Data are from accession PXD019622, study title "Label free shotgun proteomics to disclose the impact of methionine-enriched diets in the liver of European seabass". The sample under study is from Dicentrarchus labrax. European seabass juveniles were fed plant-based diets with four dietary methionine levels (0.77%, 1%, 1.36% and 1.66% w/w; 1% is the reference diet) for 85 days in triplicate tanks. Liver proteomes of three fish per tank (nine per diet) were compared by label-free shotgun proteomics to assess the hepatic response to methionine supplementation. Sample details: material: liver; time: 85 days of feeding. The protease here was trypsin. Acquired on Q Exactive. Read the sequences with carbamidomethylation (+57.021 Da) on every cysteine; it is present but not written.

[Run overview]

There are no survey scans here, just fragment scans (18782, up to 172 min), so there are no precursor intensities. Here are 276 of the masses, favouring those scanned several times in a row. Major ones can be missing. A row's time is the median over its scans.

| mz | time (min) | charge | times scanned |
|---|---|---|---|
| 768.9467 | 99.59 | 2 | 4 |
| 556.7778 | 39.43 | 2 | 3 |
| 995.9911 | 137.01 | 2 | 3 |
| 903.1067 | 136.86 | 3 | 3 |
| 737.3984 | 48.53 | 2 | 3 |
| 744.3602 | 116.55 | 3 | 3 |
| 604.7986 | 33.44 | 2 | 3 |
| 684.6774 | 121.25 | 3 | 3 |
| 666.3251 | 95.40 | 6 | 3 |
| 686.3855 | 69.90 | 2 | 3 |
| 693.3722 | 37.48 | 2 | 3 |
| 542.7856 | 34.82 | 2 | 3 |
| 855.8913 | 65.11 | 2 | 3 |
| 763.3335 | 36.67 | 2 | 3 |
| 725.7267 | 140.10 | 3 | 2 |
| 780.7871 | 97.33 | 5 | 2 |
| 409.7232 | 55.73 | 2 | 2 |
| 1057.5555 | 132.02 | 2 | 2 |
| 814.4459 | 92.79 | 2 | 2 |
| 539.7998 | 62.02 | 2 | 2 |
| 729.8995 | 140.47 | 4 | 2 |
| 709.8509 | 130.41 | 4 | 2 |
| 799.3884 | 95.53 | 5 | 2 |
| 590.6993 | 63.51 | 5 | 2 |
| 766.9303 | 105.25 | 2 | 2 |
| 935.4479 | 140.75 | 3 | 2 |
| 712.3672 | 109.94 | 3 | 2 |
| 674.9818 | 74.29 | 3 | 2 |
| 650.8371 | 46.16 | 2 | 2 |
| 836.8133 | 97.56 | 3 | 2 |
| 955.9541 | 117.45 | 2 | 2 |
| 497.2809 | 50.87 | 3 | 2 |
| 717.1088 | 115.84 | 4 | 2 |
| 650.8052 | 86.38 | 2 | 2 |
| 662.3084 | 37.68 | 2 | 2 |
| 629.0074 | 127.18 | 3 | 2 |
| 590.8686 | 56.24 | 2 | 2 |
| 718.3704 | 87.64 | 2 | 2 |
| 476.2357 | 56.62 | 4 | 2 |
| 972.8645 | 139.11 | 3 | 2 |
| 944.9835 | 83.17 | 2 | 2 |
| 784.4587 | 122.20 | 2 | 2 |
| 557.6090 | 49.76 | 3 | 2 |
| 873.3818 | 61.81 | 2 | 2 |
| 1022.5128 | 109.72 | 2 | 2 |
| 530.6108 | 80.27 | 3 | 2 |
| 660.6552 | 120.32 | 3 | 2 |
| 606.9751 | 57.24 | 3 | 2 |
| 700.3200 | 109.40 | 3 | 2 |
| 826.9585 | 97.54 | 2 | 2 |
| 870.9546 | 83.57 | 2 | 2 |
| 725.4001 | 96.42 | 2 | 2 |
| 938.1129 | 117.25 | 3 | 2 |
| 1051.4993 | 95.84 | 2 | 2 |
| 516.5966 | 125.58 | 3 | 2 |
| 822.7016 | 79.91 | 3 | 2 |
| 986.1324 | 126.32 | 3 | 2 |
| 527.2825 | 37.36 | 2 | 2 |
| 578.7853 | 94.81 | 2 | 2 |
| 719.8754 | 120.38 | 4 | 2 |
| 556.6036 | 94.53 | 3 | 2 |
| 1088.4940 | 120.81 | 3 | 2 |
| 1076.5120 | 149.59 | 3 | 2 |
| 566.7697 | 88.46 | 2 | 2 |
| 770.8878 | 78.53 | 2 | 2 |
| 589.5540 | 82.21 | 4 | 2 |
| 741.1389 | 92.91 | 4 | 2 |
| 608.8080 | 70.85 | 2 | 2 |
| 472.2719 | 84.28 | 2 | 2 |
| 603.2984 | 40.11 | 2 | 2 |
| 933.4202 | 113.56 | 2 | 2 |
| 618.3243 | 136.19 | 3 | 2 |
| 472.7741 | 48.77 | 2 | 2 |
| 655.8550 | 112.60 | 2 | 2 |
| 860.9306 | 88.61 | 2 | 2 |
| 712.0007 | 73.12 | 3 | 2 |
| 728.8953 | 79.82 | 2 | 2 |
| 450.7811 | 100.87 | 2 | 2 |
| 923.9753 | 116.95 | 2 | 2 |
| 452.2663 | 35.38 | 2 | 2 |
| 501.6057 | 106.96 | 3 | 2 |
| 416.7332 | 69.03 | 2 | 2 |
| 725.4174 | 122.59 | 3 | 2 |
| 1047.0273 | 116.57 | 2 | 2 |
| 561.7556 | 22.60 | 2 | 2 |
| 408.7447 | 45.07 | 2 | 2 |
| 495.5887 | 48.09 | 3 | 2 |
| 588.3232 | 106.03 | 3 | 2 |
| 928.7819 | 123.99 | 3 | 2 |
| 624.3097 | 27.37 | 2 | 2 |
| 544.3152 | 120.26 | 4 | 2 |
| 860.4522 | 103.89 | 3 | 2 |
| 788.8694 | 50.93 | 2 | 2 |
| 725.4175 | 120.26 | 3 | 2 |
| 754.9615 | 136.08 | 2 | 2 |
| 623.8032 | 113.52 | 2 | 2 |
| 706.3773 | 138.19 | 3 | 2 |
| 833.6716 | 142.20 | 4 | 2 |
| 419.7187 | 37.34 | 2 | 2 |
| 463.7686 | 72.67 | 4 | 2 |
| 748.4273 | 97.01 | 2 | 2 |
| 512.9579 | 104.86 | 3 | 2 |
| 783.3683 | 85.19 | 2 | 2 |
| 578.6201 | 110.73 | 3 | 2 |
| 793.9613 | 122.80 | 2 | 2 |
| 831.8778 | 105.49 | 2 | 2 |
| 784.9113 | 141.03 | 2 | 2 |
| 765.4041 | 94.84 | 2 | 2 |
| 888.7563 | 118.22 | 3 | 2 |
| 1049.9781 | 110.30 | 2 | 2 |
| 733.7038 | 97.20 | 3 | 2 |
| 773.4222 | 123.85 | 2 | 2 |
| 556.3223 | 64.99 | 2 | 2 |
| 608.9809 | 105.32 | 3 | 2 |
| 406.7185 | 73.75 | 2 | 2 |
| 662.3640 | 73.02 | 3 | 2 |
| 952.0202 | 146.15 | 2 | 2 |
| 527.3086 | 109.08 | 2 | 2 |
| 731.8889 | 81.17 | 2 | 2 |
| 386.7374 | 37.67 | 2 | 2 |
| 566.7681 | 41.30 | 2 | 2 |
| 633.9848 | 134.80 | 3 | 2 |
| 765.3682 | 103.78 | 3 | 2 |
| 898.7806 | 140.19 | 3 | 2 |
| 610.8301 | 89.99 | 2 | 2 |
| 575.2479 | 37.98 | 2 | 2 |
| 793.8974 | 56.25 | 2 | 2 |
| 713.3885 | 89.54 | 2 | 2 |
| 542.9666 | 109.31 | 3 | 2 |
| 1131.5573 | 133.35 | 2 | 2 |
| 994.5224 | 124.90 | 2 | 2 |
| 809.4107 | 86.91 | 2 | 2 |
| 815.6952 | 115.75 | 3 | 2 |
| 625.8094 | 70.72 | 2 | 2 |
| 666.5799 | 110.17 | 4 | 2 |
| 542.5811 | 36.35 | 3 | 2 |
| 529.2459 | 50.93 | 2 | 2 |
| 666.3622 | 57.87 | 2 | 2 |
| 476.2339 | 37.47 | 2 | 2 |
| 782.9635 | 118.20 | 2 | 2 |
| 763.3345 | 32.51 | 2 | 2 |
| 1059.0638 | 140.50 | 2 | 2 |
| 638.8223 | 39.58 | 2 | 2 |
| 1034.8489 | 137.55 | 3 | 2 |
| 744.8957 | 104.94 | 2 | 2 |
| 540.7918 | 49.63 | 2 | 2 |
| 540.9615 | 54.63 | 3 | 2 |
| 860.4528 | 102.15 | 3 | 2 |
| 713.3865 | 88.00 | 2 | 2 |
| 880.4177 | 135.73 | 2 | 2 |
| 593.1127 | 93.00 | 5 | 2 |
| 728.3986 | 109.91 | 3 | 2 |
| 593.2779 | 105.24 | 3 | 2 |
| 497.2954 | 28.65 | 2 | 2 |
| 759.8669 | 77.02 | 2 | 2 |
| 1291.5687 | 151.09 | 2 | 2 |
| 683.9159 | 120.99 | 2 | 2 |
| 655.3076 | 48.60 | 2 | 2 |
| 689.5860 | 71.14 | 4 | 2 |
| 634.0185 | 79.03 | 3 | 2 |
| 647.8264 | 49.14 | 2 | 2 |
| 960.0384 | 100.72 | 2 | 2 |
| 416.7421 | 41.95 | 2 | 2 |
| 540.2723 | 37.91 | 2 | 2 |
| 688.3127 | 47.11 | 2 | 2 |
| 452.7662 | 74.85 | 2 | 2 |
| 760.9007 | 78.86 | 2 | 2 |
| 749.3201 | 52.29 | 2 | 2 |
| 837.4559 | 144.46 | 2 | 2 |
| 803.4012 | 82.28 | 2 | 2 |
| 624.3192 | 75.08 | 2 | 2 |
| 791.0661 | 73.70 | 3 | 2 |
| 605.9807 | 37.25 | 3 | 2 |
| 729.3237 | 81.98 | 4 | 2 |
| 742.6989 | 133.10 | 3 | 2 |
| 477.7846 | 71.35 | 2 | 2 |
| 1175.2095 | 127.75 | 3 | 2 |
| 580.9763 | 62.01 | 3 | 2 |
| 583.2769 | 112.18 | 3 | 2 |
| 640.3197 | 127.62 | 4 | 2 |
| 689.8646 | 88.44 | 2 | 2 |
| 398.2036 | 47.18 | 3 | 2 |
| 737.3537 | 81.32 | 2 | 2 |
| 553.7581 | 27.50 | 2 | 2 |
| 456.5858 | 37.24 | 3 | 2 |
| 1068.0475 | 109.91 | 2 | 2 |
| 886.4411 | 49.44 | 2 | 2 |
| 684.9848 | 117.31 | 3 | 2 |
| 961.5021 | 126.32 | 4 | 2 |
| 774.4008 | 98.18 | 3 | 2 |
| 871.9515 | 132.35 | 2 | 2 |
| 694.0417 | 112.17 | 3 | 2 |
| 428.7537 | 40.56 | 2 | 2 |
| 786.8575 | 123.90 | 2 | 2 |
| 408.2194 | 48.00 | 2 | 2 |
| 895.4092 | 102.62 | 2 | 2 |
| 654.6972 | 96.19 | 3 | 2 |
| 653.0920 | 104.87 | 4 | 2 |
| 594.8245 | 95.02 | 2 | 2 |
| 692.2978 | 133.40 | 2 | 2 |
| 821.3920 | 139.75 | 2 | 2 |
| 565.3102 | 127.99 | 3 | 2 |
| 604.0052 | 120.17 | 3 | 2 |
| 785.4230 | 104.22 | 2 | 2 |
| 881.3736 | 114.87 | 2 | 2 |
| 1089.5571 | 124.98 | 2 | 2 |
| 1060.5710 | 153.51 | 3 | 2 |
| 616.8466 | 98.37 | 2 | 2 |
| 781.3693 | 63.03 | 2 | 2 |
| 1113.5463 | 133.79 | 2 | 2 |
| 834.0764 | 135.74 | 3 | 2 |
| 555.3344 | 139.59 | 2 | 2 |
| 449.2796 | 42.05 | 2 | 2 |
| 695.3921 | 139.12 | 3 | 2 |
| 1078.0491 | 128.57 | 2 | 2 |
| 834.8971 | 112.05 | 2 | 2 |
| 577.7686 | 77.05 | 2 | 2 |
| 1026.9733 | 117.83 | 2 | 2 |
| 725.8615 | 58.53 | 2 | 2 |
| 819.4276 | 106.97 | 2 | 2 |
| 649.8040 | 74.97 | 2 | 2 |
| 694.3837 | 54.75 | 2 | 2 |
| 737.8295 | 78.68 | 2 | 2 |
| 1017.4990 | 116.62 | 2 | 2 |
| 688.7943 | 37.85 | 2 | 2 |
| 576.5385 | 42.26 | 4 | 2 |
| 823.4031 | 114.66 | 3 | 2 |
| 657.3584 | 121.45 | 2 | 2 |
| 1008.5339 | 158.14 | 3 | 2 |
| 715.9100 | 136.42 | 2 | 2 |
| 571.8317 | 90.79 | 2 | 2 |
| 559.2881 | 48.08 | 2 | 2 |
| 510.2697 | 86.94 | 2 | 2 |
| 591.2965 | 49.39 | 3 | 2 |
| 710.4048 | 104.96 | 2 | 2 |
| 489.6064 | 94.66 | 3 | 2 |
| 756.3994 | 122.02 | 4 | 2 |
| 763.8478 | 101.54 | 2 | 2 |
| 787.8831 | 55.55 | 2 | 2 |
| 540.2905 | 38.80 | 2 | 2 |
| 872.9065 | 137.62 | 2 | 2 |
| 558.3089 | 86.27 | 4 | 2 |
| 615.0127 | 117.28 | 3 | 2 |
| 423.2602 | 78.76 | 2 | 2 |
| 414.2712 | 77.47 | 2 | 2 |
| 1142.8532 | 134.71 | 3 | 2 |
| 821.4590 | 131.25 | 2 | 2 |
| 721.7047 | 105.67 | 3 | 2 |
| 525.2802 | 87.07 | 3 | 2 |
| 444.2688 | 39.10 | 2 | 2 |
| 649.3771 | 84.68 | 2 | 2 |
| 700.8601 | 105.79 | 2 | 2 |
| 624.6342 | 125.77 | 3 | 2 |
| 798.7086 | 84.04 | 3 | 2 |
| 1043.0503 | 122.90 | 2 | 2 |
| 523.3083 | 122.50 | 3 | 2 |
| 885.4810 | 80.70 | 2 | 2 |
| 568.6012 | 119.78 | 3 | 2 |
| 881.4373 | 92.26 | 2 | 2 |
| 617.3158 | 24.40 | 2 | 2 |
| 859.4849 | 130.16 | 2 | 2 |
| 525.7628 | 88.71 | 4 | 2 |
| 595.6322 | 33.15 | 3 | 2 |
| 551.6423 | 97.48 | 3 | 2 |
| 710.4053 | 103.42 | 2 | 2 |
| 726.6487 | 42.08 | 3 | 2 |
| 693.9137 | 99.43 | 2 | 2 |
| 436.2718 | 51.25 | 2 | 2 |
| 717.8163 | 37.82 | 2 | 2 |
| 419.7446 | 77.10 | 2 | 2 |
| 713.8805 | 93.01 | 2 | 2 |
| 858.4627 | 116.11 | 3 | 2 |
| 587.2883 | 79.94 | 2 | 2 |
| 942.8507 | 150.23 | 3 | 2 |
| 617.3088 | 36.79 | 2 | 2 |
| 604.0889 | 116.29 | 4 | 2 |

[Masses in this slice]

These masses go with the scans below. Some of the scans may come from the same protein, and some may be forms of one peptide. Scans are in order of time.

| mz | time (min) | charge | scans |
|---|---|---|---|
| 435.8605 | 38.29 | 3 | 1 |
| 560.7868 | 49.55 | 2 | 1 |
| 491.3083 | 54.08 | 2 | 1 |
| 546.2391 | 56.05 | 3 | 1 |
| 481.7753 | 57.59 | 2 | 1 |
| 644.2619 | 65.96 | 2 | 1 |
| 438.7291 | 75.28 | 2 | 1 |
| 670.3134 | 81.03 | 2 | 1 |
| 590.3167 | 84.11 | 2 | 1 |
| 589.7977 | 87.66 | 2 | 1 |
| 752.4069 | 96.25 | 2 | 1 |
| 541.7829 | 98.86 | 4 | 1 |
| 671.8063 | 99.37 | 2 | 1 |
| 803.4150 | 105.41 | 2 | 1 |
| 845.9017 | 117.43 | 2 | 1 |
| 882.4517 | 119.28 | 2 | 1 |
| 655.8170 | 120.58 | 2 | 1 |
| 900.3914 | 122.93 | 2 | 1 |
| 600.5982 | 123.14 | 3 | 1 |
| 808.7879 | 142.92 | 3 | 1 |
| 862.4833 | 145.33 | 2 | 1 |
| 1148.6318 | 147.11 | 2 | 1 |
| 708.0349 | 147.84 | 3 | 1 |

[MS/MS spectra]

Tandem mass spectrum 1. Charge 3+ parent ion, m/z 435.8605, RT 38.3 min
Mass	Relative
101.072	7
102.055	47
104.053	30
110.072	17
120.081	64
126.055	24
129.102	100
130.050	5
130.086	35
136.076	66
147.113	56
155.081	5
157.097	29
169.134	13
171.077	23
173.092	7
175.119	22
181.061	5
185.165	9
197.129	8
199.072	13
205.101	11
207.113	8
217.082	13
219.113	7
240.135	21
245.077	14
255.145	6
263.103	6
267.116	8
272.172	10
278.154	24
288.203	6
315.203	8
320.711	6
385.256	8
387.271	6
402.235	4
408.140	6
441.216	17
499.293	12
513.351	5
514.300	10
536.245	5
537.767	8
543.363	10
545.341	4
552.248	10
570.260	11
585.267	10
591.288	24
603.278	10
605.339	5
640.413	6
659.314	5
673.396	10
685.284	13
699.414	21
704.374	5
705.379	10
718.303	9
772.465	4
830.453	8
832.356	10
Assigned peaks: [(147.113, "y1 +K"), (278.154, "y2 +M"), (441.216, "y3 +Y"), (570.260, "y4 +E"), (685.284, "y5 +D"), (832.356, "y6 +F"), (217.082, "b2 +ES"), (129.102, "y1-H2O"), (130.086, "y1-NH3"), (552.248, "y4-H2O"), (536.245, "y8-H2O 2+"), (199.072, "b2-H2O"), (603.278, "b5-H2O"), (718.303, "b6-H2O"), (102.055, "a1"), (245.077, "int. DE"), (263.103, "int. FD"), (408.140, "int. DEY"), (104.053, "immonium M"), (120.081, "immonium F"), (136.076, "immonium Y")]
Candidate: ESEKFDEYMK
Confidence: 99%
Probable second peptide in the scan: RVYGDIVPSPAK, charge 3, m/z 434.58; its peaks: y3 315.203, y4 402.235, b5 591.288, b6 704.374

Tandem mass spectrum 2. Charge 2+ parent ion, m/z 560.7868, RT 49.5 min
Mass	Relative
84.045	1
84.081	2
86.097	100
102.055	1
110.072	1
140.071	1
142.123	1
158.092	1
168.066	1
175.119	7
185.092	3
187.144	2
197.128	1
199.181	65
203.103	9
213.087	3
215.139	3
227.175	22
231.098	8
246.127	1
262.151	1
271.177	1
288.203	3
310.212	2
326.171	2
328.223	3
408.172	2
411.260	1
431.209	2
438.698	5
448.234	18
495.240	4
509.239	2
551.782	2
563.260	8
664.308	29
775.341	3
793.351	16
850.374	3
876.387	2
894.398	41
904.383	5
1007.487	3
Assigned peaks: [(175.119, "y1 +R"), (288.203, "y2 +L"), (448.234, "y3 +C"), (563.260, "y4 +D"), (664.308, "y5 +T"), (793.351, "y6 +E"), (894.398, "y7 +T"), (1007.487, "y8 +L"), (227.175, "b2 +LL"), (328.223, "b3 +T"), (158.092, "y1-NH3"), (271.177, "y2-NH3"), (431.209, "y3-NH3"), (775.341, "y6-H2O"), (876.387, "y7-H2O"), (438.698, "y7-H2O 2+"), (495.240, "y8-H2O 2+"), (310.212, "b3-H2O"), (199.181, "a2"), (551.782, "prec-H2O 2+"), (187.144, "int. LT-CO"), (197.128, "int. LT-H2O"), (203.103, "int. TE-CO"), (213.087, "int. TE-H2O"), (215.139, "int. LT"), (231.098, "int. TE"), (84.045, "immonium E-H2O"), (86.097, "immonium L/I"), (102.055, "immonium E")]
Candidate: LLTETDCLR
Confidence: 99%

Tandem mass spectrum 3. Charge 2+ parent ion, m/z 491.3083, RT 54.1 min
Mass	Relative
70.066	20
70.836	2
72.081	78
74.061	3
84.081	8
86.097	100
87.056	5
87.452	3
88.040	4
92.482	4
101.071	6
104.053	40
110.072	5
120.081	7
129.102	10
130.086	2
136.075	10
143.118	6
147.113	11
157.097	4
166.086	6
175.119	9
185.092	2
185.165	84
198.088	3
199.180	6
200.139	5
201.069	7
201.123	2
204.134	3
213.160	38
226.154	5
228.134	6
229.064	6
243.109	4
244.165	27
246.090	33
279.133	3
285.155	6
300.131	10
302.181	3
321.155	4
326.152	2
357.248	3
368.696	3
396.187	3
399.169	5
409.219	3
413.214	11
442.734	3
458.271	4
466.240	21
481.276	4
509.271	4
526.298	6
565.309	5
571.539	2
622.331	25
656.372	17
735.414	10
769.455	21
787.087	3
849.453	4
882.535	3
Assigned peaks: [(147.113, "y1 +K"), (244.165, "y2 +P"), (357.248, "y3 +L"), (656.372, "y6 +GNQ"), (769.455, "y7 +L"), (882.535, "y8 +L"), (213.160, "b2 +VL"), (129.102, "y1-H2O"), (130.086, "y1-NH3"), (226.154, "y2-H2O"), (185.165, "a2"), (243.109, "int. NQ"), (285.155, "int. LGN"), (300.131, "int. GNQ"), (413.214, "int. LGNQ"), (70.066, "immonium P"), (72.081, "immonium V"), (84.081, "immonium K-NH3"), (86.097, "immonium L/I"), (87.056, "immonium N"), (101.071, "immonium Q")]
Candidate: VLLGNQLPK
Confidence: 99%
Probable second peptide in the scan: MNLGVGAYR, charge 2, m/z 490.75; its peaks: y1 175.119, b2 246.090, y3 409.219, y4 466.240, y5 565.309, y6 622.331, y7 735.414, y8 849.453

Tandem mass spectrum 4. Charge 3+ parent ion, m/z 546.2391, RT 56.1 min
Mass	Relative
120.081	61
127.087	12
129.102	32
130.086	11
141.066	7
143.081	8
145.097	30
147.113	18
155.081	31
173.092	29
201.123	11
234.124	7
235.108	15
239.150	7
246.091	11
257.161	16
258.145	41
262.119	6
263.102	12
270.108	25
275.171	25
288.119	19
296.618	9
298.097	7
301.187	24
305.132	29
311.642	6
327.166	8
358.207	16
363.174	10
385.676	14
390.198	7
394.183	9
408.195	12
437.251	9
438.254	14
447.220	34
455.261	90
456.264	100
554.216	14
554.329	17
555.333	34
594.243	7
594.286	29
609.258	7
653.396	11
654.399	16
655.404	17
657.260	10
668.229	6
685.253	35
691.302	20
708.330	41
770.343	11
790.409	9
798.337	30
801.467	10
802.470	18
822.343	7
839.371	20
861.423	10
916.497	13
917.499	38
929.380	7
Assigned peaks: [(147.113, "y1 +K"), (275.171, "y2 +Q"), (390.198, "y3 +D"), (447.220, "y4 +G"), (594.286, "y5 +F"), (708.330, "y6 +N"), (839.371, "y7 +M"), (394.183, "b4"), (554.216, "b5 +C"), (685.253, "b6 +M"), (798.337, "b7 +L"), (929.380, "b8 +M"), (129.102, "y1-H2O"), (130.086, "y1-NH3"), (257.161, "y2-H2O"), (258.145, "y2-NH3"), (691.302, "y6-NH3"), (822.343, "y7-NH3"), (668.229, "b6-NH3"), (657.260, "a6"), (770.343, "a7"), (120.081, "immonium F")]
Candidate: ANAHCMLMNFGDQK
Confidence: 99%

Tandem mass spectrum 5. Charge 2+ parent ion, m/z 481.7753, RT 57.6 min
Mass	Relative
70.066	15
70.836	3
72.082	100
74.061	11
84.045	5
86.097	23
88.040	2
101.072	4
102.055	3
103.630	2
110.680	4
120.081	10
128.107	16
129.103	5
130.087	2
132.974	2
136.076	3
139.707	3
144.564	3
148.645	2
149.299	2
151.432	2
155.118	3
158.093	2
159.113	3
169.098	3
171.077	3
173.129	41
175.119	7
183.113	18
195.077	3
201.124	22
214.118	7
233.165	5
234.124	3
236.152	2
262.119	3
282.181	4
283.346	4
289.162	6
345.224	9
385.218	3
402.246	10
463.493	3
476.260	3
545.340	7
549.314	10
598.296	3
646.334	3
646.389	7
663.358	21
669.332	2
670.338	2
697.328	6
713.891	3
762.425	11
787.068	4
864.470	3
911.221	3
Assigned peaks: [(175.119, "y1 +R"), (289.162, "y2 +N"), (402.246, "y3 +I"), (549.314, "y4 +F"), (663.358, "y5 +N"), (762.425, "y6 +V"), (201.124, "b2 +VT"), (158.093, "y1-NH3"), (385.218, "y3-NH3"), (646.334, "y5-NH3"), (183.113, "b2-H2O"), (282.181, "b3-H2O"), (173.129, "a2"), (214.118, "int. VN"), (234.124, "int. NF-CO"), (262.119, "int. NF"), (72.082, "immonium V"), (74.061, "immonium T"), (86.097, "immonium L/I"), (120.081, "immonium F")]
Candidate: VTVNFINR
Confidence: 99%

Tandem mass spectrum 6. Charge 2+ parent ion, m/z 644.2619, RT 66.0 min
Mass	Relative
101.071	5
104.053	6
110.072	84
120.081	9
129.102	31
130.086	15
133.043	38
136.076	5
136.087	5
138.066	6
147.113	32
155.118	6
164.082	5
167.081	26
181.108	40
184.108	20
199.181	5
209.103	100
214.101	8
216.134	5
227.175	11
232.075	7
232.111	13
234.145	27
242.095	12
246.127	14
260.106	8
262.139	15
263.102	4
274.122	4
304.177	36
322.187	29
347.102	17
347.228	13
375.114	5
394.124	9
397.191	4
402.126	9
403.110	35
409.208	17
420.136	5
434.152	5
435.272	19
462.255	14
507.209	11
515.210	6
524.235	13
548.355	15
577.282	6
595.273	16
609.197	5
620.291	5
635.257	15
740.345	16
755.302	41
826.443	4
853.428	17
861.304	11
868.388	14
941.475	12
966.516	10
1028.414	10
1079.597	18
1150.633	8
Assigned peaks: [(147.113, "y1 +K"), (262.139, "y2 +D"), (409.208, "y3 +F"), (524.235, "y4 +D"), (595.273, "y5 +A"), (755.302, "y6 +C"), (868.388, "y7 +I"), (1028.414, "y8 +C"), (260.106, "b2 +QM"), (420.136, "b3 +C"), (129.102, "y1-H2O"), (130.086, "y1-NH3"), (507.209, "y4-NH3"), (242.095, "b2-H2O"), (402.126, "b3-H2O"), (403.110, "b3-NH3"), (515.210, "b4-H2O"), (861.304, "b7-H2O"), (101.071, "a1"), (232.111, "a2"), (635.257, "prec-H2O 2+"), (347.102, "int. CAD"), (434.152, "int. CIC"), (104.053, "immonium M"), (120.081, "immonium F"), (133.043, "immonium C(cam)")]
Candidate: QMCICADFDK
Confidence: 99%
Probable second peptide in the scan: HALIIYDDLSK, charge 2, m/z 644.35; its peaks: b2 209.103, y2 234.145, b3 322.187, y3 347.228, b4 435.272, y4 462.255, b5 548.355, y5 577.282, y6 740.345, b7 826.443, y7 853.428, b8 941.475, y8 966.516, y9 1079.597, y10 1150.633

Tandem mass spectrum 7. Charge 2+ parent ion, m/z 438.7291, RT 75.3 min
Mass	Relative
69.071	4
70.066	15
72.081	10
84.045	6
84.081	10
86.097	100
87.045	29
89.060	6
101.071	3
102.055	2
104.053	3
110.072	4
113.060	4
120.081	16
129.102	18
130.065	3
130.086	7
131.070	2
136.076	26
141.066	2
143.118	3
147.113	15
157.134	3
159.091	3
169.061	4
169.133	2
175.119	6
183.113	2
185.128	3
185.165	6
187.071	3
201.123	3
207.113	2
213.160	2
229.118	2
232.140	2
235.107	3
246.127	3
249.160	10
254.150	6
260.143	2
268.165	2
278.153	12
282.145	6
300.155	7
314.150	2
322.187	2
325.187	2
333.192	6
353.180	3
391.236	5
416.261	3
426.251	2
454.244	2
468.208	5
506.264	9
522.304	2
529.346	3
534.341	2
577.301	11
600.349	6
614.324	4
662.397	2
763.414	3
Assigned peaks: [(147.113, "y1 +K"), (278.153, "y2 +M"), (391.236, "y3 +I"), (506.264, "y4 +D"), (577.301, "y5 +A"), (187.071, "b2 +EG"), (300.155, "b3 +L"), (129.102, "y1-H2O"), (130.086, "y1-NH3"), (260.143, "y2-H2O"), (169.061, "b2-H2O"), (282.145, "b3-H2O"), (353.180, "b4-H2O"), (468.208, "b5-H2O"), (102.055, "a1"), (157.134, "int. LA-CO"), (185.128, "int. LA"), (201.123, "int. DI-CO"), (229.118, "int. DI"), (84.045, "immonium E-H2O"), (84.081, "immonium K-NH3"), (86.097, "immonium L/I"), (104.053, "immonium M")]
Candidate: EGLADIMK
Confidence: 99%

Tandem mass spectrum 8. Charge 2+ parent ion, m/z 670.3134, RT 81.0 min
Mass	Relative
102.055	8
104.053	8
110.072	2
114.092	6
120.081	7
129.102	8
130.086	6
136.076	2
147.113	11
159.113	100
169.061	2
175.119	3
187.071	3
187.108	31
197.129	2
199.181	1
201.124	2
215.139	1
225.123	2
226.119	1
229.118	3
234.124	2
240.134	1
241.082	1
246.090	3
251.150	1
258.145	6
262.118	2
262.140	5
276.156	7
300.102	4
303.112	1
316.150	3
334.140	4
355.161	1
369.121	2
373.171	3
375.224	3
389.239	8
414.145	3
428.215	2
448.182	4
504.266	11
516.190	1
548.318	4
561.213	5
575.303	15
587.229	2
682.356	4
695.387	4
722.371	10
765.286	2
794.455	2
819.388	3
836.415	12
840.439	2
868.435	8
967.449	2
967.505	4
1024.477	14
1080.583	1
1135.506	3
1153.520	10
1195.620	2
Assigned peaks: [(147.113, "y1 +K"), (276.156, "y2 +E"), (389.239, "y3 +I"), (504.266, "y4 +D"), (575.303, "y5 +A"), (722.371, "y6 +F"), (836.415, "y7 +N"), (967.449, "y8 +M"), (1024.477, "y9 +G"), (1153.520, "y10 +E"), (187.108, "b2 +SV"), (316.150, "b3 +E"), (373.171, "b4 +G"), (129.102, "y1-H2O"), (130.086, "y1-NH3"), (258.145, "y2-H2O"), (819.388, "y7-NH3"), (1135.506, "y10-H2O"), (355.161, "b4-H2O"), (159.113, "a2"), (169.061, "int. EG-H2O"), (187.071, "int. EG"), (201.124, "int. VE-CO"), (229.118, "int. VE"), (234.124, "int. NF-CO"), (246.090, "int. MN"), (262.118, "int. NF"), (303.112, "int. GMN"), (334.140, "int. FAD"), (448.182, "int. NFAD"), (102.055, "immonium E"), (104.053, "immonium M"), (120.081, "immonium F")]
Candidate: SVEGMNFADIEK
Confidence: 99%

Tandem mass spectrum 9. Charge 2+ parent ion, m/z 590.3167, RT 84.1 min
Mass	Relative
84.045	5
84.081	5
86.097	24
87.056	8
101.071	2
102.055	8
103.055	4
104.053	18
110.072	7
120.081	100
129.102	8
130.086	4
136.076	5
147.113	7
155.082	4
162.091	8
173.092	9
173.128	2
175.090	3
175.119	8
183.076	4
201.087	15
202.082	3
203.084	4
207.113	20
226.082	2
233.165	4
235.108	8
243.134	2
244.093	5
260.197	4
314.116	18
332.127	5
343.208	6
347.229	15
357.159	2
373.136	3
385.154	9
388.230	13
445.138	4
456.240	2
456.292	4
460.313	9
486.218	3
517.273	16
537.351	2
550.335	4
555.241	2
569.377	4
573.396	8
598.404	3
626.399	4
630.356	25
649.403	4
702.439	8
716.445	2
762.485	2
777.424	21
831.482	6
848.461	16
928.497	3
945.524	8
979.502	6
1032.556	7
Assigned peaks: [(147.113, "y1 +K"), (260.197, "y2 +L"), (347.229, "y3 +S"), (460.313, "y4 +L"), (573.396, "y5 +L"), (702.439, "y6 +E"), (831.482, "y7 +E"), (945.524, "y8 +N"), (1032.556, "y9 +S"), (235.108, "b2 +FS"), (129.102, "y1-H2O"), (130.086, "y1-NH3"), (343.208, "y6-NH3 2+"), (928.497, "y8-NH3"), (332.127, "b3-NH3"), (207.113, "a2"), (202.082, "int. SN"), (226.082, "int. NE-H2O"), (243.134, "int. EL"), (244.093, "int. NE"), (373.136, "int. NEE"), (486.218, "int. NEEL"), (84.045, "immonium E-H2O"), (84.081, "immonium K-NH3"), (86.097, "immonium L/I"), (87.056, "immonium N"), (102.055, "immonium E"), (120.081, "immonium F")]
Candidate: FSNEELLSLK
Confidence: 99%
Probable second peptide in the scan: EAMAFLEGGVR, charge 2, m/z 590.30; its peaks: y1 175.119, b2 201.087, y4 388.230, y5 517.273, y6 630.356, y7 777.424, y8 848.461, y9 979.502

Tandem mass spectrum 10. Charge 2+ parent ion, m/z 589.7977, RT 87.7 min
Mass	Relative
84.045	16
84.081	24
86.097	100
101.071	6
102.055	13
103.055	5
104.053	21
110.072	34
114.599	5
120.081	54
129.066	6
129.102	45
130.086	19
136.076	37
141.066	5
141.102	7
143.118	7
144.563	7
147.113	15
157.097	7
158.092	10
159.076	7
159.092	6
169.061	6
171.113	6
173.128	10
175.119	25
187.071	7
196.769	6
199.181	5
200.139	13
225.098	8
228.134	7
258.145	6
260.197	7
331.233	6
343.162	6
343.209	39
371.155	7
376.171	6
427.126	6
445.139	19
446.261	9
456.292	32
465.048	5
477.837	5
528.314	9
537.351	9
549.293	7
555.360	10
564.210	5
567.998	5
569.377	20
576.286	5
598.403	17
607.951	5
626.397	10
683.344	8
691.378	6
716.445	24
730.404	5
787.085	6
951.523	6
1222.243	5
Assigned peaks: [(175.119, "y1 +R"), (343.209, "y3 +PA"), (456.292, "y4 +L"), (569.377, "y5 +L"), (716.445, "y6 +F"), (187.071, "b2 +EG"), (158.092, "y1-NH3"), (169.061, "b2-H2O"), (445.139, "b4-H2O"), (102.055, "a1"), (159.076, "a2"), (84.045, "immonium E-H2O"), (86.097, "immonium L/I"), (104.053, "immonium M"), (120.081, "immonium F")]
Candidate: EGEM[Oxidation]FLLPAR
Confidence: 99%

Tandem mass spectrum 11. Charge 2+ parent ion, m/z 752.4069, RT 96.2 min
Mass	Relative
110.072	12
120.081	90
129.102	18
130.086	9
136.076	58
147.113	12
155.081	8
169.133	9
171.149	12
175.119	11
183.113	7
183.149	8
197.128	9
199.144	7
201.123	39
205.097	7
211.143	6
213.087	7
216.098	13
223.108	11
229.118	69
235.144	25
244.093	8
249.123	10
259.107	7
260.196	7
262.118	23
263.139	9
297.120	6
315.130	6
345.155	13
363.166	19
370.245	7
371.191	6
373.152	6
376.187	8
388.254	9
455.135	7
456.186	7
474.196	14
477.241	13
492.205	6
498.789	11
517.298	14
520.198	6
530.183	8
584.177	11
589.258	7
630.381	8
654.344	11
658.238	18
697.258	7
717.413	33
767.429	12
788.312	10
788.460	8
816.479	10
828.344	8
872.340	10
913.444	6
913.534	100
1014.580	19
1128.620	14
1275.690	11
Assigned peaks: [(147.113, "y1 +K"), (260.196, "y2 +I"), (388.254, "y3 +Q"), (517.298, "y4 +E"), (630.381, "y5 +L"), (717.413, "y6 +S"), (816.479, "y7 +V"), (913.534, "y8 +P"), (1014.580, "y9 +T"), (1128.620, "y10 +N"), (1275.690, "y11 +F"), (229.118, "b2 +VE"), (376.187, "b3 +F"), (129.102, "y1-H2O"), (130.086, "y1-NH3"), (370.245, "y3-H2O"), (498.789, "y9-H2O 2+"), (201.123, "a2"), (169.133, "int. PV-CO"), (197.128, "int. PV"), (216.098, "int. NT"), (262.118, "int. FN"), (345.155, "int. FNT-H2O"), (363.166, "int. FNT"), (371.191, "int. LEQ"), (492.205, "int. EFNT"), (654.344, "int. PVSLEQ"), (120.081, "immonium F")]
Candidate: VEFNTPVSLEQIK
Confidence: 99%

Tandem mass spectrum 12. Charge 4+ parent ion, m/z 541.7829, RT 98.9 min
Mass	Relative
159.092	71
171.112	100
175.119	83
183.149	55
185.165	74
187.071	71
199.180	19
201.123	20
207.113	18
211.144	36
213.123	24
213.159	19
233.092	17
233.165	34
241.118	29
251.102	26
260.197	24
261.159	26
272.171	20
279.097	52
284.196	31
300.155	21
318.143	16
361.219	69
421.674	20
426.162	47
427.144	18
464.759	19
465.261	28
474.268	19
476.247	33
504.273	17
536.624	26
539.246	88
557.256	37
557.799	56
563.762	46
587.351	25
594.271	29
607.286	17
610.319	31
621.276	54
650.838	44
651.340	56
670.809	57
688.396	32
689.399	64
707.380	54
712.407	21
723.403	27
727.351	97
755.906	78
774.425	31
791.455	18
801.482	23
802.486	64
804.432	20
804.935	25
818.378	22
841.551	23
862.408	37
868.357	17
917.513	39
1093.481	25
Assigned peaks: [(175.119, "y1 +R"), (272.171, "y2 +P"), (791.455, "y6"), (464.759, "y7 2+ +H"), (557.799, "y8 2+ +W"), (650.838, "y9 2+ +W"), (707.380, "y10 2+ +L"), (755.906, "y11 2+ +P"), (504.273, "y11 3+"), (804.432, "y12 2+ +P"), (536.624, "y12 3+"), (557.256, "b5"), (774.425, "y6-NH3"), (426.162, "b4-H2O"), (427.144, "b4-NH3"), (539.246, "b5-H2O"), (300.155, "int. GEL"), (159.092, "immonium W"), (651.340, "y9 2+ iso1"), (804.935, "y12 2+ iso1")]
Candidate: QEGELPPLWWHYVTRPR
Confidence: 99%

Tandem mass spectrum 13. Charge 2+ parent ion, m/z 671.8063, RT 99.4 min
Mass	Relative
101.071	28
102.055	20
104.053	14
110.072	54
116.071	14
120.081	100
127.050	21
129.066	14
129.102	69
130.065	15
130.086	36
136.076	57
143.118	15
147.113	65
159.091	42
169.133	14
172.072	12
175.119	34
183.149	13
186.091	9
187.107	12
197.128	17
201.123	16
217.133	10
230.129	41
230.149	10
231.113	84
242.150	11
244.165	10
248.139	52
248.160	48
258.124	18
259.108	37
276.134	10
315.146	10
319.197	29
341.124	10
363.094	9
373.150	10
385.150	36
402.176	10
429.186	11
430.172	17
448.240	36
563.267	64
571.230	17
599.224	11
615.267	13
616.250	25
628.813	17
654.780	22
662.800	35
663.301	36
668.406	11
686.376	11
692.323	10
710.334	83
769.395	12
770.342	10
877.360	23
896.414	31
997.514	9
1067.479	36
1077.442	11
Assigned peaks: [(147.113, "y1 +K"), (248.160, "y2 +T"), (319.197, "y3 +A"), (448.240, "y4 +E"), (563.267, "y5 +D"), (710.334, "y6 +F"), (896.414, "y7 +W"), (1067.479, "y9 +GN"), (276.134, "b2 +QF"), (129.102, "y1-H2O"), (130.086, "y1-NH3"), (230.149, "y2-H2O"), (692.323, "y6-H2O"), (258.124, "b2-H2O"), (259.108, "b2-NH3"), (315.146, "b3-H2O"), (429.186, "b4-H2O"), (430.172, "b4-NH3"), (615.267, "b5-H2O"), (616.250, "b5-NH3"), (877.360, "b7-H2O"), (1077.442, "b9-H2O"), (101.071, "a1"), (248.139, "a2"), (662.800, "prec-H2O 2+"), (172.072, "int. GN"), (102.055, "immonium E"), (120.081, "immonium F"), (159.091, "immonium W"), (663.301, "prec-H2O 2+ iso1")]
Candidate: QFGNWFDEATK
Confidence: 99%

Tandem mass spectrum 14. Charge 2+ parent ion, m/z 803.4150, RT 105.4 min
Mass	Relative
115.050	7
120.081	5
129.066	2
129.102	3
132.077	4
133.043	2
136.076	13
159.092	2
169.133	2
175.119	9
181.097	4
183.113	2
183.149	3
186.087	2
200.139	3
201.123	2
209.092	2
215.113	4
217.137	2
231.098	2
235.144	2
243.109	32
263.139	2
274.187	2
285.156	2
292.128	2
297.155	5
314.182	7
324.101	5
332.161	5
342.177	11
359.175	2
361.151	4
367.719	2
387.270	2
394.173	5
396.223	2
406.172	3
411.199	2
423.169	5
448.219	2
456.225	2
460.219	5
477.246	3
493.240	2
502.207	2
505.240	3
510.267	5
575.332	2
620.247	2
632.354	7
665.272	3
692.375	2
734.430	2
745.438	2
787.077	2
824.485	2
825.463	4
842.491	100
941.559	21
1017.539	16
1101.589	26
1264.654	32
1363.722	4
Assigned peaks: [(175.119, "y1 +R"), (274.187, "y2 +V"), (387.270, "y3 +L"), (575.332, "y5 +GM"), (632.354, "y6 +G"), (745.438, "y7 +I"), (842.491, "y8 +P"), (941.559, "y9 +V"), (1101.589, "y10 +C"), (1264.654, "y11 +Y"), (1363.722, "y12 +V"), (115.050, "b2 +GG"), (243.109, "b3 +Q"), (342.177, "b4 +V"), (505.240, "b5 +Y"), (665.272, "b6 +C"), (825.463, "y8-NH3"), (215.113, "a3"), (314.182, "a4"), (477.246, "a5"), (186.087, "int. GQ"), (235.144, "int. VY-CO"), (263.139, "int. VY"), (285.156, "int. GQV"), (324.101, "int. YC"), (359.175, "int. IGGM"), (423.169, "int. VYC"), (448.219, "int. GQVY"), (456.225, "int. PIGGM"), (133.043, "immonium C(cam)"), (136.076, "immonium Y")]
Candidate: GGQVYCVPIGGMLVR
Confidence: 99%

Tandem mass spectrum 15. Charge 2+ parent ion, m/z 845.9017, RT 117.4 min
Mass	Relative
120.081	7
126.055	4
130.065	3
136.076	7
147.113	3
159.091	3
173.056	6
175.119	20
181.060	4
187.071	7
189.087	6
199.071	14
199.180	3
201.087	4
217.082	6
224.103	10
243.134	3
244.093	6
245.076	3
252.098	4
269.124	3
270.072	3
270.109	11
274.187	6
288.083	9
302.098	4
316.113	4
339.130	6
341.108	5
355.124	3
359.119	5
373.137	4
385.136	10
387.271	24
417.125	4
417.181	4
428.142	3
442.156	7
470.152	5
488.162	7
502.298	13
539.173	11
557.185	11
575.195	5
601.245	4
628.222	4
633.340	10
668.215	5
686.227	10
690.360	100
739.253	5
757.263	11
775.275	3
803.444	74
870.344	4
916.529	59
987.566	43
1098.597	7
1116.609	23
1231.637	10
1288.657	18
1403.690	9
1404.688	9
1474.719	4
Assigned peaks: [(175.119, "y1 +R"), (274.187, "y2 +V"), (387.271, "y3 +L"), (502.298, "y4 +D"), (633.340, "y5 +M"), (690.360, "y6 +G"), (803.444, "y7 +L"), (916.529, "y8 +L"), (987.566, "y9 +A"), (1116.609, "y10 +E"), (1231.637, "y11 +D"), (1288.657, "y12 +G"), (1403.690, "y13 +D"), (1474.719, "y14 +A"), (217.082, "b2 +ES"), (575.195, "b6"), (775.275, "b8 +EA"), (1098.597, "y10-H2O"), (199.071, "b2-H2O"), (270.109, "b3-H2O"), (385.136, "b4-H2O"), (442.156, "b5-H2O"), (557.185, "b6-H2O"), (686.227, "b7-H2O"), (757.263, "b8-H2O"), (870.344, "b9-H2O"), (189.087, "a2"), (173.056, "int. DG"), (187.071, "int. AD"), (201.087, "int. EA"), (244.093, "int. ADG"), (245.076, "int. DE"), (288.083, "int. DGD"), (302.098, "int. GDE"), (316.113, "int. DEA"), (359.119, "int. ADGD"), (373.137, "int. GDEA"), (417.125, "int. DGDE"), (417.181, "int. LGMD"), (1404.688, "y13 iso1")]
Candidate: ESADGDEALLGMDLVR
Confidence: 99%

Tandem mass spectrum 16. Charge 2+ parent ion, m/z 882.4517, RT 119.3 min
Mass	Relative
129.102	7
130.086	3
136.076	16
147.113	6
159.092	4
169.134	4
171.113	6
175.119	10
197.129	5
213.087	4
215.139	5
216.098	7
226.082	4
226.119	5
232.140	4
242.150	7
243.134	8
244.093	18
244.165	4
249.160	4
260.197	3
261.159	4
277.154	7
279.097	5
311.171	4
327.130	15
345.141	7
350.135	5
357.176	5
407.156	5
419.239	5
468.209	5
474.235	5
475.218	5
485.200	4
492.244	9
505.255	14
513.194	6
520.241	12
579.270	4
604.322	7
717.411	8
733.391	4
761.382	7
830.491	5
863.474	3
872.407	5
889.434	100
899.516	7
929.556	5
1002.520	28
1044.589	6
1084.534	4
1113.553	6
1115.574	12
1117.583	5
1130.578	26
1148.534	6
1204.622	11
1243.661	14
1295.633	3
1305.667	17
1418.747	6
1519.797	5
Assigned peaks: no assignments
Candidate: unassigned

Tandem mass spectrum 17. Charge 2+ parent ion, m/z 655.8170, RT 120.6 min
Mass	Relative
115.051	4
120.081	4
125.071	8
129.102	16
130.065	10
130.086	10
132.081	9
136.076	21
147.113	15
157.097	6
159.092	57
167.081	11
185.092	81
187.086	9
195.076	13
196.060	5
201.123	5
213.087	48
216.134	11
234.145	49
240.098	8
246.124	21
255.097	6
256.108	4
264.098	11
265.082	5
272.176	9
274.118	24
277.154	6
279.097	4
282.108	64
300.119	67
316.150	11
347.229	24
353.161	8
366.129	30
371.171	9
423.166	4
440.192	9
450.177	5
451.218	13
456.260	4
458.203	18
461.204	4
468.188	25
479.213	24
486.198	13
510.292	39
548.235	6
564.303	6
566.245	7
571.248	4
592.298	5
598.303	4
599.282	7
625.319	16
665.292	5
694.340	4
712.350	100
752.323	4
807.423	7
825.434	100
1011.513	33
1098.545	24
Assigned peaks: [(147.113, "y1 +K"), (234.145, "y2 +S"), (347.229, "y3 +L"), (510.292, "y4 +Y"), (625.319, "y5 +D"), (712.350, "y6 +S"), (825.434, "y7 +I"), (1011.513, "y8 +W"), (1098.545, "y9 +S"), (598.303, "y10 2+ +P"), (213.087, "b2 +DP"), (300.119, "b3 +S"), (486.198, "b4 +W"), (599.282, "b5 +I"), (129.102, "y1-H2O"), (130.086, "y1-NH3"), (216.134, "y2-H2O"), (694.340, "y6-H2O"), (807.423, "y7-H2O"), (195.076, "b2-H2O"), (282.108, "b3-H2O"), (468.188, "b4-H2O"), (185.092, "a2"), (458.203, "a4"), (201.123, "int. IS"), (246.124, "int. SW-CO"), (256.108, "int. SW-H2O"), (274.118, "int. SW"), (277.154, "int. YL"), (279.097, "int. DY"), (316.150, "int. ISD"), (353.161, "int. PSW-H2O"), (366.129, "int. SDY"), (371.171, "int. PSW"), (479.213, "int. ISDY"), (136.076, "immonium Y"), (159.092, "immonium W")]
Candidate: DPSWISDYLSK
Confidence: 99%

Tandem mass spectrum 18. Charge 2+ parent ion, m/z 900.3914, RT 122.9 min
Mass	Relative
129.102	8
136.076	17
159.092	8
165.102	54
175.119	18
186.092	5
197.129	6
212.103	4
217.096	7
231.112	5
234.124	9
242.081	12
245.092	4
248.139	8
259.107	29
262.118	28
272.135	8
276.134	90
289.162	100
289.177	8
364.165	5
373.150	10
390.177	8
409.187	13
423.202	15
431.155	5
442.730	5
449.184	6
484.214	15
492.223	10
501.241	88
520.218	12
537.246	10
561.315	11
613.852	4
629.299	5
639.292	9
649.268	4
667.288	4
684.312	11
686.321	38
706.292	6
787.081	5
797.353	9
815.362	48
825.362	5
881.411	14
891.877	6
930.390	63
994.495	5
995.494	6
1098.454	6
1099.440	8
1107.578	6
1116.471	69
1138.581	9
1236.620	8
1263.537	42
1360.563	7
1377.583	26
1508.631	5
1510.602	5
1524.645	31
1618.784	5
Assigned peaks: [(175.119, "y1 +R"), (289.162, "y2 +N"), (501.241, "y4 +PD"), (629.299, "y5 +Q"), (686.321, "y6 +G"), (815.362, "y7 +E"), (930.390, "y8 +D"), (1116.471, "y9 +W"), (1263.537, "y10 +F"), (1377.583, "y11 +N"), (1524.645, "y12 +F"), (276.134, "b2 +FQ"), (423.202, "b3 +F"), (537.246, "b4 +N"), (684.312, "b5 +F"), (272.135, "y2-NH3"), (484.214, "y4-NH3"), (797.353, "y7-H2O"), (1098.454, "y9-H2O"), (1099.440, "y9-NH3"), (1360.563, "y11-NH3"), (259.107, "b2-NH3"), (520.218, "b4-NH3"), (667.288, "b5-NH3"), (248.139, "a2"), (891.877, "prec-NH3 2+"), (234.124, "int. FN-CO"), (262.118, "int. FN"), (390.177, "int. QFN"), (409.187, "int. FNF"), (431.155, "int. WDE"), (449.184, "int. FWD"), (159.092, "immonium W")]
Candidate: FQFNFWDEGQPDNR
Confidence: 99%

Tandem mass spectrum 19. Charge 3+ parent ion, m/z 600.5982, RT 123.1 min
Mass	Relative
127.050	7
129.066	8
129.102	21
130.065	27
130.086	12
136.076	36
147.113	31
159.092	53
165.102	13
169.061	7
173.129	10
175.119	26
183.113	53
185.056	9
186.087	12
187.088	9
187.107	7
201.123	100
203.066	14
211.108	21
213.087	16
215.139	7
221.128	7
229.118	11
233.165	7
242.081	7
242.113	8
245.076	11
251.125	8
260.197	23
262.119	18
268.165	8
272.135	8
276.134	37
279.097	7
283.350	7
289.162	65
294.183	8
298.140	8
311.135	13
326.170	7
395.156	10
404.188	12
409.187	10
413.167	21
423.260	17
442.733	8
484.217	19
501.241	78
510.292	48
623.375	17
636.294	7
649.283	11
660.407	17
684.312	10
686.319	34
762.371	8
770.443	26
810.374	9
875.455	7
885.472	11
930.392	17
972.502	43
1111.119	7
The same neutral mass as scan 18, at another charge and at about the same time. The peaks in common include scan 18's b2, b5, y1, y2, y4, y6 and y8.
Assigned peaks: [(175.119, "y1 +R"), (289.162, "y2 +N"), (404.188, "y3 +D"), (501.241, "y4 +P"), (251.125, "y4 2+"), (686.319, "y6 +GQ"), (930.392, "y8 +DE"), (276.134, "b2 +FQ"), (684.312, "b5 +FNF"), (272.135, "y2-NH3"), (484.217, "y4-NH3"), (409.187, "int. FNF"), (159.092, "immonium W")]
Candidate: FQFNFWDEGQPDNR
Confidence: 99%
Probable second peptide in the scan: EVSDFLSYLK, charge 2, m/z 600.81; its peaks: y1 147.113, b2 229.118, y2 260.197, y3 423.260, y4 510.292, y5 623.375, y6 770.443, y7 885.472, y8 972.502

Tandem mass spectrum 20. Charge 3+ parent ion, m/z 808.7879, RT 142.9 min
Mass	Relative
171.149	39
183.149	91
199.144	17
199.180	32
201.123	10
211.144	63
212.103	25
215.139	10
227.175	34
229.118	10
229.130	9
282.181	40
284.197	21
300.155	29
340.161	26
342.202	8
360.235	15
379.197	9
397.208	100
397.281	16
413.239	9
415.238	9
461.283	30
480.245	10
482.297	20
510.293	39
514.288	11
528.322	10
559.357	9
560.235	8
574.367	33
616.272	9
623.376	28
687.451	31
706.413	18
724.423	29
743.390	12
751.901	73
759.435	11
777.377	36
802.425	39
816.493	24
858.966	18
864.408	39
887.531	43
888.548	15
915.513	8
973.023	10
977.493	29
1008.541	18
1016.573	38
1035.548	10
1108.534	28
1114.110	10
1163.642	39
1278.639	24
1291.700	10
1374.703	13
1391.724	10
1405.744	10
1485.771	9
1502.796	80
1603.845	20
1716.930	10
Assigned peaks: [(360.235, "y3 +GRK"), (461.283, "y4 +T"), (574.367, "y5 +L"), (687.451, "y6 +L"), (816.493, "y7 +E"), (887.531, "y8 +A"), (1016.573, "y9 +E"), (1163.642, "y10 +F"), (1291.700, "y11 +Q"), (1405.744, "y12 +N"), (1502.796, "y13 +P"), (751.901, "y13 2+"), (1603.845, "y14 +T"), (802.425, "y14 2+"), (1716.930, "y15 +L"), (858.966, "y15 2+"), (915.513, "y16 2+ +I"), (973.023, "y17 2+ +D"), (1008.541, "y18 2+ +A"), (199.144, "b2 +VV"), (1485.771, "y13-NH3"), (743.390, "y13-NH3 2+"), (171.149, "a2"), (282.181, "int. PLA"), (300.155, "int. LAD"), (340.161, "int. PNQ"), (342.202, "int. DIL"), (397.208, "int. PLAD"), (413.239, "int. LADI"), (510.293, "int. PLADI"), (616.272, "int. PNQFE"), (623.376, "int. PLADIL")]
Candidate: VVPLADILTPNQFEAELLTGRK
Confidence: 99%
Probable second peptide in the scan: LIIGLMLSPAEFDAK, charge 2, m/z 809.45; its peaks: b2 227.175, b4 397.281, y4 480.245, y7 777.377, y8 864.408, y9 977.493, y10 1108.534, y12 1278.639, y13 1391.724

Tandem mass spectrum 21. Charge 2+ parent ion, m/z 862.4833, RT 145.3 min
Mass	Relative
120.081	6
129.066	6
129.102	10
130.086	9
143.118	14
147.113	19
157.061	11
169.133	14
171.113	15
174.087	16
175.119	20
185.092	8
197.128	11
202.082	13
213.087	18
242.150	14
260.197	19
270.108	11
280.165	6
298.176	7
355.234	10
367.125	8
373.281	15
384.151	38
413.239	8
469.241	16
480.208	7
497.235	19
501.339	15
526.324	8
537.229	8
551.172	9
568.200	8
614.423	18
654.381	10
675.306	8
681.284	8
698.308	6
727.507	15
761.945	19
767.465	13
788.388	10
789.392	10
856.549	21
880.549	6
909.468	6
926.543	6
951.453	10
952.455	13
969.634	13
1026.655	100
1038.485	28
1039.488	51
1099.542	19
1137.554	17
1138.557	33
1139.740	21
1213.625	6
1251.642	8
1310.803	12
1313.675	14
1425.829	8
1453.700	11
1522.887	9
Assigned peaks: [(147.113, "y1 +K"), (260.197, "y2 +I"), (373.281, "y3 +I"), (501.339, "y4 +Q"), (614.423, "y5 +L"), (727.507, "y6 +I"), (856.549, "y7 +E"), (969.634, "y8 +L"), (1026.655, "y9 +G"), (1139.740, "y10 +I"), (1310.803, "y12 +GN"), (1425.829, "y13 +D"), (1522.887, "y14 +P"), (761.945, "y14 2+"), (202.082, "b2 +NS"), (698.308, "b7"), (129.102, "y1-H2O"), (130.086, "y1-NH3"), (568.200, "b6-NH3"), (681.284, "b7-NH3"), (174.087, "a2"), (270.108, "int. PDG"), (355.234, "int. ILQ"), (384.151, "int. PDGN"), (413.239, "int. IGLE"), (497.235, "int. PDGNI")]
Candidate: NSPDGNIGLEILQIIK
Confidence: 99%

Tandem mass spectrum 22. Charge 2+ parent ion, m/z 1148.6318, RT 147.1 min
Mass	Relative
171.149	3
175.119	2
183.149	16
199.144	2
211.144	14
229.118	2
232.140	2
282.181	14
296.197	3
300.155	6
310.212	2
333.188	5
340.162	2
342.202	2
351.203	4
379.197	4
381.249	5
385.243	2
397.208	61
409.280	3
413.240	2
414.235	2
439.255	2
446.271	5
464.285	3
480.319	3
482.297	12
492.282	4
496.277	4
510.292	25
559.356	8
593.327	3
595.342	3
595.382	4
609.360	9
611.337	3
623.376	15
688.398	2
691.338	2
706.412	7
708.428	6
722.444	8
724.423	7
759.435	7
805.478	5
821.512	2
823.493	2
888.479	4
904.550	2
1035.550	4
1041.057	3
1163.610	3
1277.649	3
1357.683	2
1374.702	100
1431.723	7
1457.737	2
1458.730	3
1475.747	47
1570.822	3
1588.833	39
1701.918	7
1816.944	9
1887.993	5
Compared with scan 20, the neutral mass is about 128.09 Da lighter. The peaks in common include that scan's b2. Shifted by that mass: that scan's y3 to 232.140 (y2 here), y4 to 333.188 (y3 here), y5 to 446.271 (y4 here), y6 to 559.356 (y5 here), y7 to 688.398 (y6 here).
Assigned peaks: [(175.119, "y1 +R"), (232.140, "y2 +G"), (333.188, "y3 +T"), (446.271, "y4 +L"), (559.356, "y5 +L"), (688.398, "y6 +E"), (759.435, "y7 +A"), (888.479, "y8 +E"), (1035.550, "y9 +F"), (1163.610, "y10 +Q"), (1277.649, "y11 +N"), (1374.702, "y12 +P"), (1475.747, "y13 +T"), (1588.833, "y14 +L"), (1701.918, "y15 +I"), (1816.944, "y16 +D"), (1887.993, "y17 +A"), (199.144, "b2 +VV"), (296.197, "b3 +P"), (409.280, "b4 +L"), (480.319, "b5 +A"), (595.342, "b6 +D"), (708.428, "b7 +I"), (821.512, "b8 +L"), (1357.683, "y12-NH3"), (1457.737, "y13-H2O"), (1458.730, "y13-NH3"), (1570.822, "y14-H2O"), (1041.057, "y19-NH3 2+"), (904.550, "b9-H2O"), (171.149, "a2"), (183.149, "int. PL-CO"), (211.144, "int. PL"), (229.118, "int. DI"), (282.181, "int. PLA"), (300.155, "int. LAD"), (310.212, "int. VPL"), (340.162, "int. PNQ"), (342.202, "int. DIL"), (381.249, "int. VPLA"), (385.243, "int. LLTG"), (397.208, "int. PLAD"), (413.240, "int. LADI"), (510.292, "int. PLADI"), (623.376, "int. PLADIL")]
Candidate: VVPLADILTPNQFEAELLTGR
Confidence: 99%

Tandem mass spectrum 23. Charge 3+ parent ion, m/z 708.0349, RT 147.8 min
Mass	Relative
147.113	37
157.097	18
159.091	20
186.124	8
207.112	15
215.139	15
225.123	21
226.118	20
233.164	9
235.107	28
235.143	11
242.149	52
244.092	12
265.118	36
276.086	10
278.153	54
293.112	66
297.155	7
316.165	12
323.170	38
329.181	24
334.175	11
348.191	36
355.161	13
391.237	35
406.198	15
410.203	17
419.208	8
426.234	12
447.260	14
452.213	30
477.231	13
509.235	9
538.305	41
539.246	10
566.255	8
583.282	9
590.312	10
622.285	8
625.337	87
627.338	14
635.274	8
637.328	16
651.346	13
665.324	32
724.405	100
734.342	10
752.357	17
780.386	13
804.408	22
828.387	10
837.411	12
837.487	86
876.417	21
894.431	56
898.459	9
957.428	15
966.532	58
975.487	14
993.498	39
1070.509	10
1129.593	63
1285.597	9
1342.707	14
Assigned peaks: [(147.113, "y1 +K"), (278.153, "y2 +M"), (391.237, "y3 +L"), (538.305, "y4 +F"), (625.337, "y5 +S"), (724.405, "y6 +V"), (837.487, "y7 +L"), (966.532, "y8 +E"), (1129.593, "y9 +Y"), (1342.707, "y12 +GGV"), (242.149, "b2 +LQ"), (329.181, "b3 +S"), (426.234, "b4 +P"), (651.346, "b6 +PQ"), (780.386, "b7 +E"), (837.411, "b8 +G"), (894.431, "b9 +G"), (993.498, "b10 +V"), (1285.597, "b12 +YE"), (225.123, "b2-NH3"), (876.417, "b9-H2O"), (975.487, "b10-H2O"), (157.097, "int. GV"), (207.112, "int. SF-CO"), (226.118, "int. PQ"), (235.107, "int. SF"), (244.092, "int. EGG"), (265.118, "int. YE-CO"), (293.112, "int. YE"), (316.165, "int. VSF-H2O"), (323.170, "int. PPQ"), (334.175, "int. VSF"), (348.191, "int. SFL"), (355.161, "int. PQE"), (406.198, "int. YEL"), (410.203, "int. QSPP"), (447.260, "int. LVSF"), (452.213, "int. PPQE"), (509.235, "int. PPQEG"), (566.255, "int. PPQEGG")]
Candidate: LQSPPQEGGVYELVSFLMK
Confidence: 99%

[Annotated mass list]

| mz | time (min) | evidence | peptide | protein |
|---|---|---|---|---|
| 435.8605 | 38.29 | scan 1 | ESEKFDEYMK | Cellular retinoic acid-binding protein 1 (A0A8C4EBW9) |
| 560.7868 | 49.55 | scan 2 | LLTETDCLR | HAAO |
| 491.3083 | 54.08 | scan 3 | VLLGNQLPK | Proteasome subunit beta (A0A8P4G2U1) |
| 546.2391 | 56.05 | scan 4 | ANAHCMLMNFGDQK | CLB |
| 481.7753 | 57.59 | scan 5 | VTVNFINR | 2Fe-2S ferredoxin-type domain-containing protein (A0A8P4KD00) |
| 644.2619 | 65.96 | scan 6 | QMCICADFDK | dars1 |
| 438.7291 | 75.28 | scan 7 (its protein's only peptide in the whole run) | EGLADIMK | galt (rests on one peptide) |
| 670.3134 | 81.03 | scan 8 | SVEGMNFADIEK | dlst |
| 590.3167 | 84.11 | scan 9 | FSNEELLSLK | Low density lipoprotein receptor-related protein associated protein 1 (A0A8C4ERB4) |
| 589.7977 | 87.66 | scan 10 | EGEM[Oxidation]FLLPAR | HAAO |
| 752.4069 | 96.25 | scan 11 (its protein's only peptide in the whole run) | VEFNTPVSLEQIK | b4galt1l (rests on one peptide) |
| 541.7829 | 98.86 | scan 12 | QEGELPPLWWHYVTRPR | ndufb9 |
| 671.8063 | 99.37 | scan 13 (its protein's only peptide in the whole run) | QFGNWFDEATK | PNPO (rests on one peptide) |
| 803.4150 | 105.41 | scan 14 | GGQVYCVPIGGMLVR | Proteasome subunit beta (A0A8P4G2U1) |
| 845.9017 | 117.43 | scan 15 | ESADGDEALLGMDLVR | scrn3 |
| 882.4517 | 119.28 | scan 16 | no label | - |
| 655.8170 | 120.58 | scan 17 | DPSWISDYLSK | NIPSNAP3B |
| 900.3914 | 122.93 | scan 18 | FQFNFWDEGQPDNR | CLB |
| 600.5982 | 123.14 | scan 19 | FQFNFWDEGQPDNR | CLB |
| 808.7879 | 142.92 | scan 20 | VVPLADILTPNQFEAELLTGRK | Pyridoxal kinase (A0A8C4D901) |
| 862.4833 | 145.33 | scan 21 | NSPDGNIGLEILQIIK | srp68 |
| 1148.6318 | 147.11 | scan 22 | VVPLADILTPNQFEAELLTGR | Pyridoxal kinase (A0A8C4D901) |
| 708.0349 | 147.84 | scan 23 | LQSPPQEGGVYELVSFLMK | NIPSNAP3B |

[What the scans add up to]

- Scans 2 and 10: 2 peptides of 3-hydroxyanthranilate 3,4-dioxygenase (HAAO, A0A8C4GEC1). These scans cover residues 82-91 and 112-120 of its 287 residues.
- Scans 3 and 14: 2 peptides of Proteasome subunit beta (LOC127359917, A0A8P4G2U1). These scans cover residues 150-164 and 263-271 of its 275 residues.
- Scans 4, 18 and 19: 2 peptides of C-lectin-B (CLB, C6ETM6). These scans cover residues 126-153 of its 172 residues.
- Scans 17 and 23: 2 peptides of Nipsnap homolog 3A (NIPSNAP3B, A0A8P4KEW4). These scans cover residues 112-122 and 143-161 of its 254 residues.
- Scans 20 and 22: 2 peptides of Pyridoxal kinase (A0A8C4D901). These scans cover residues 134-155 of its 312 residues.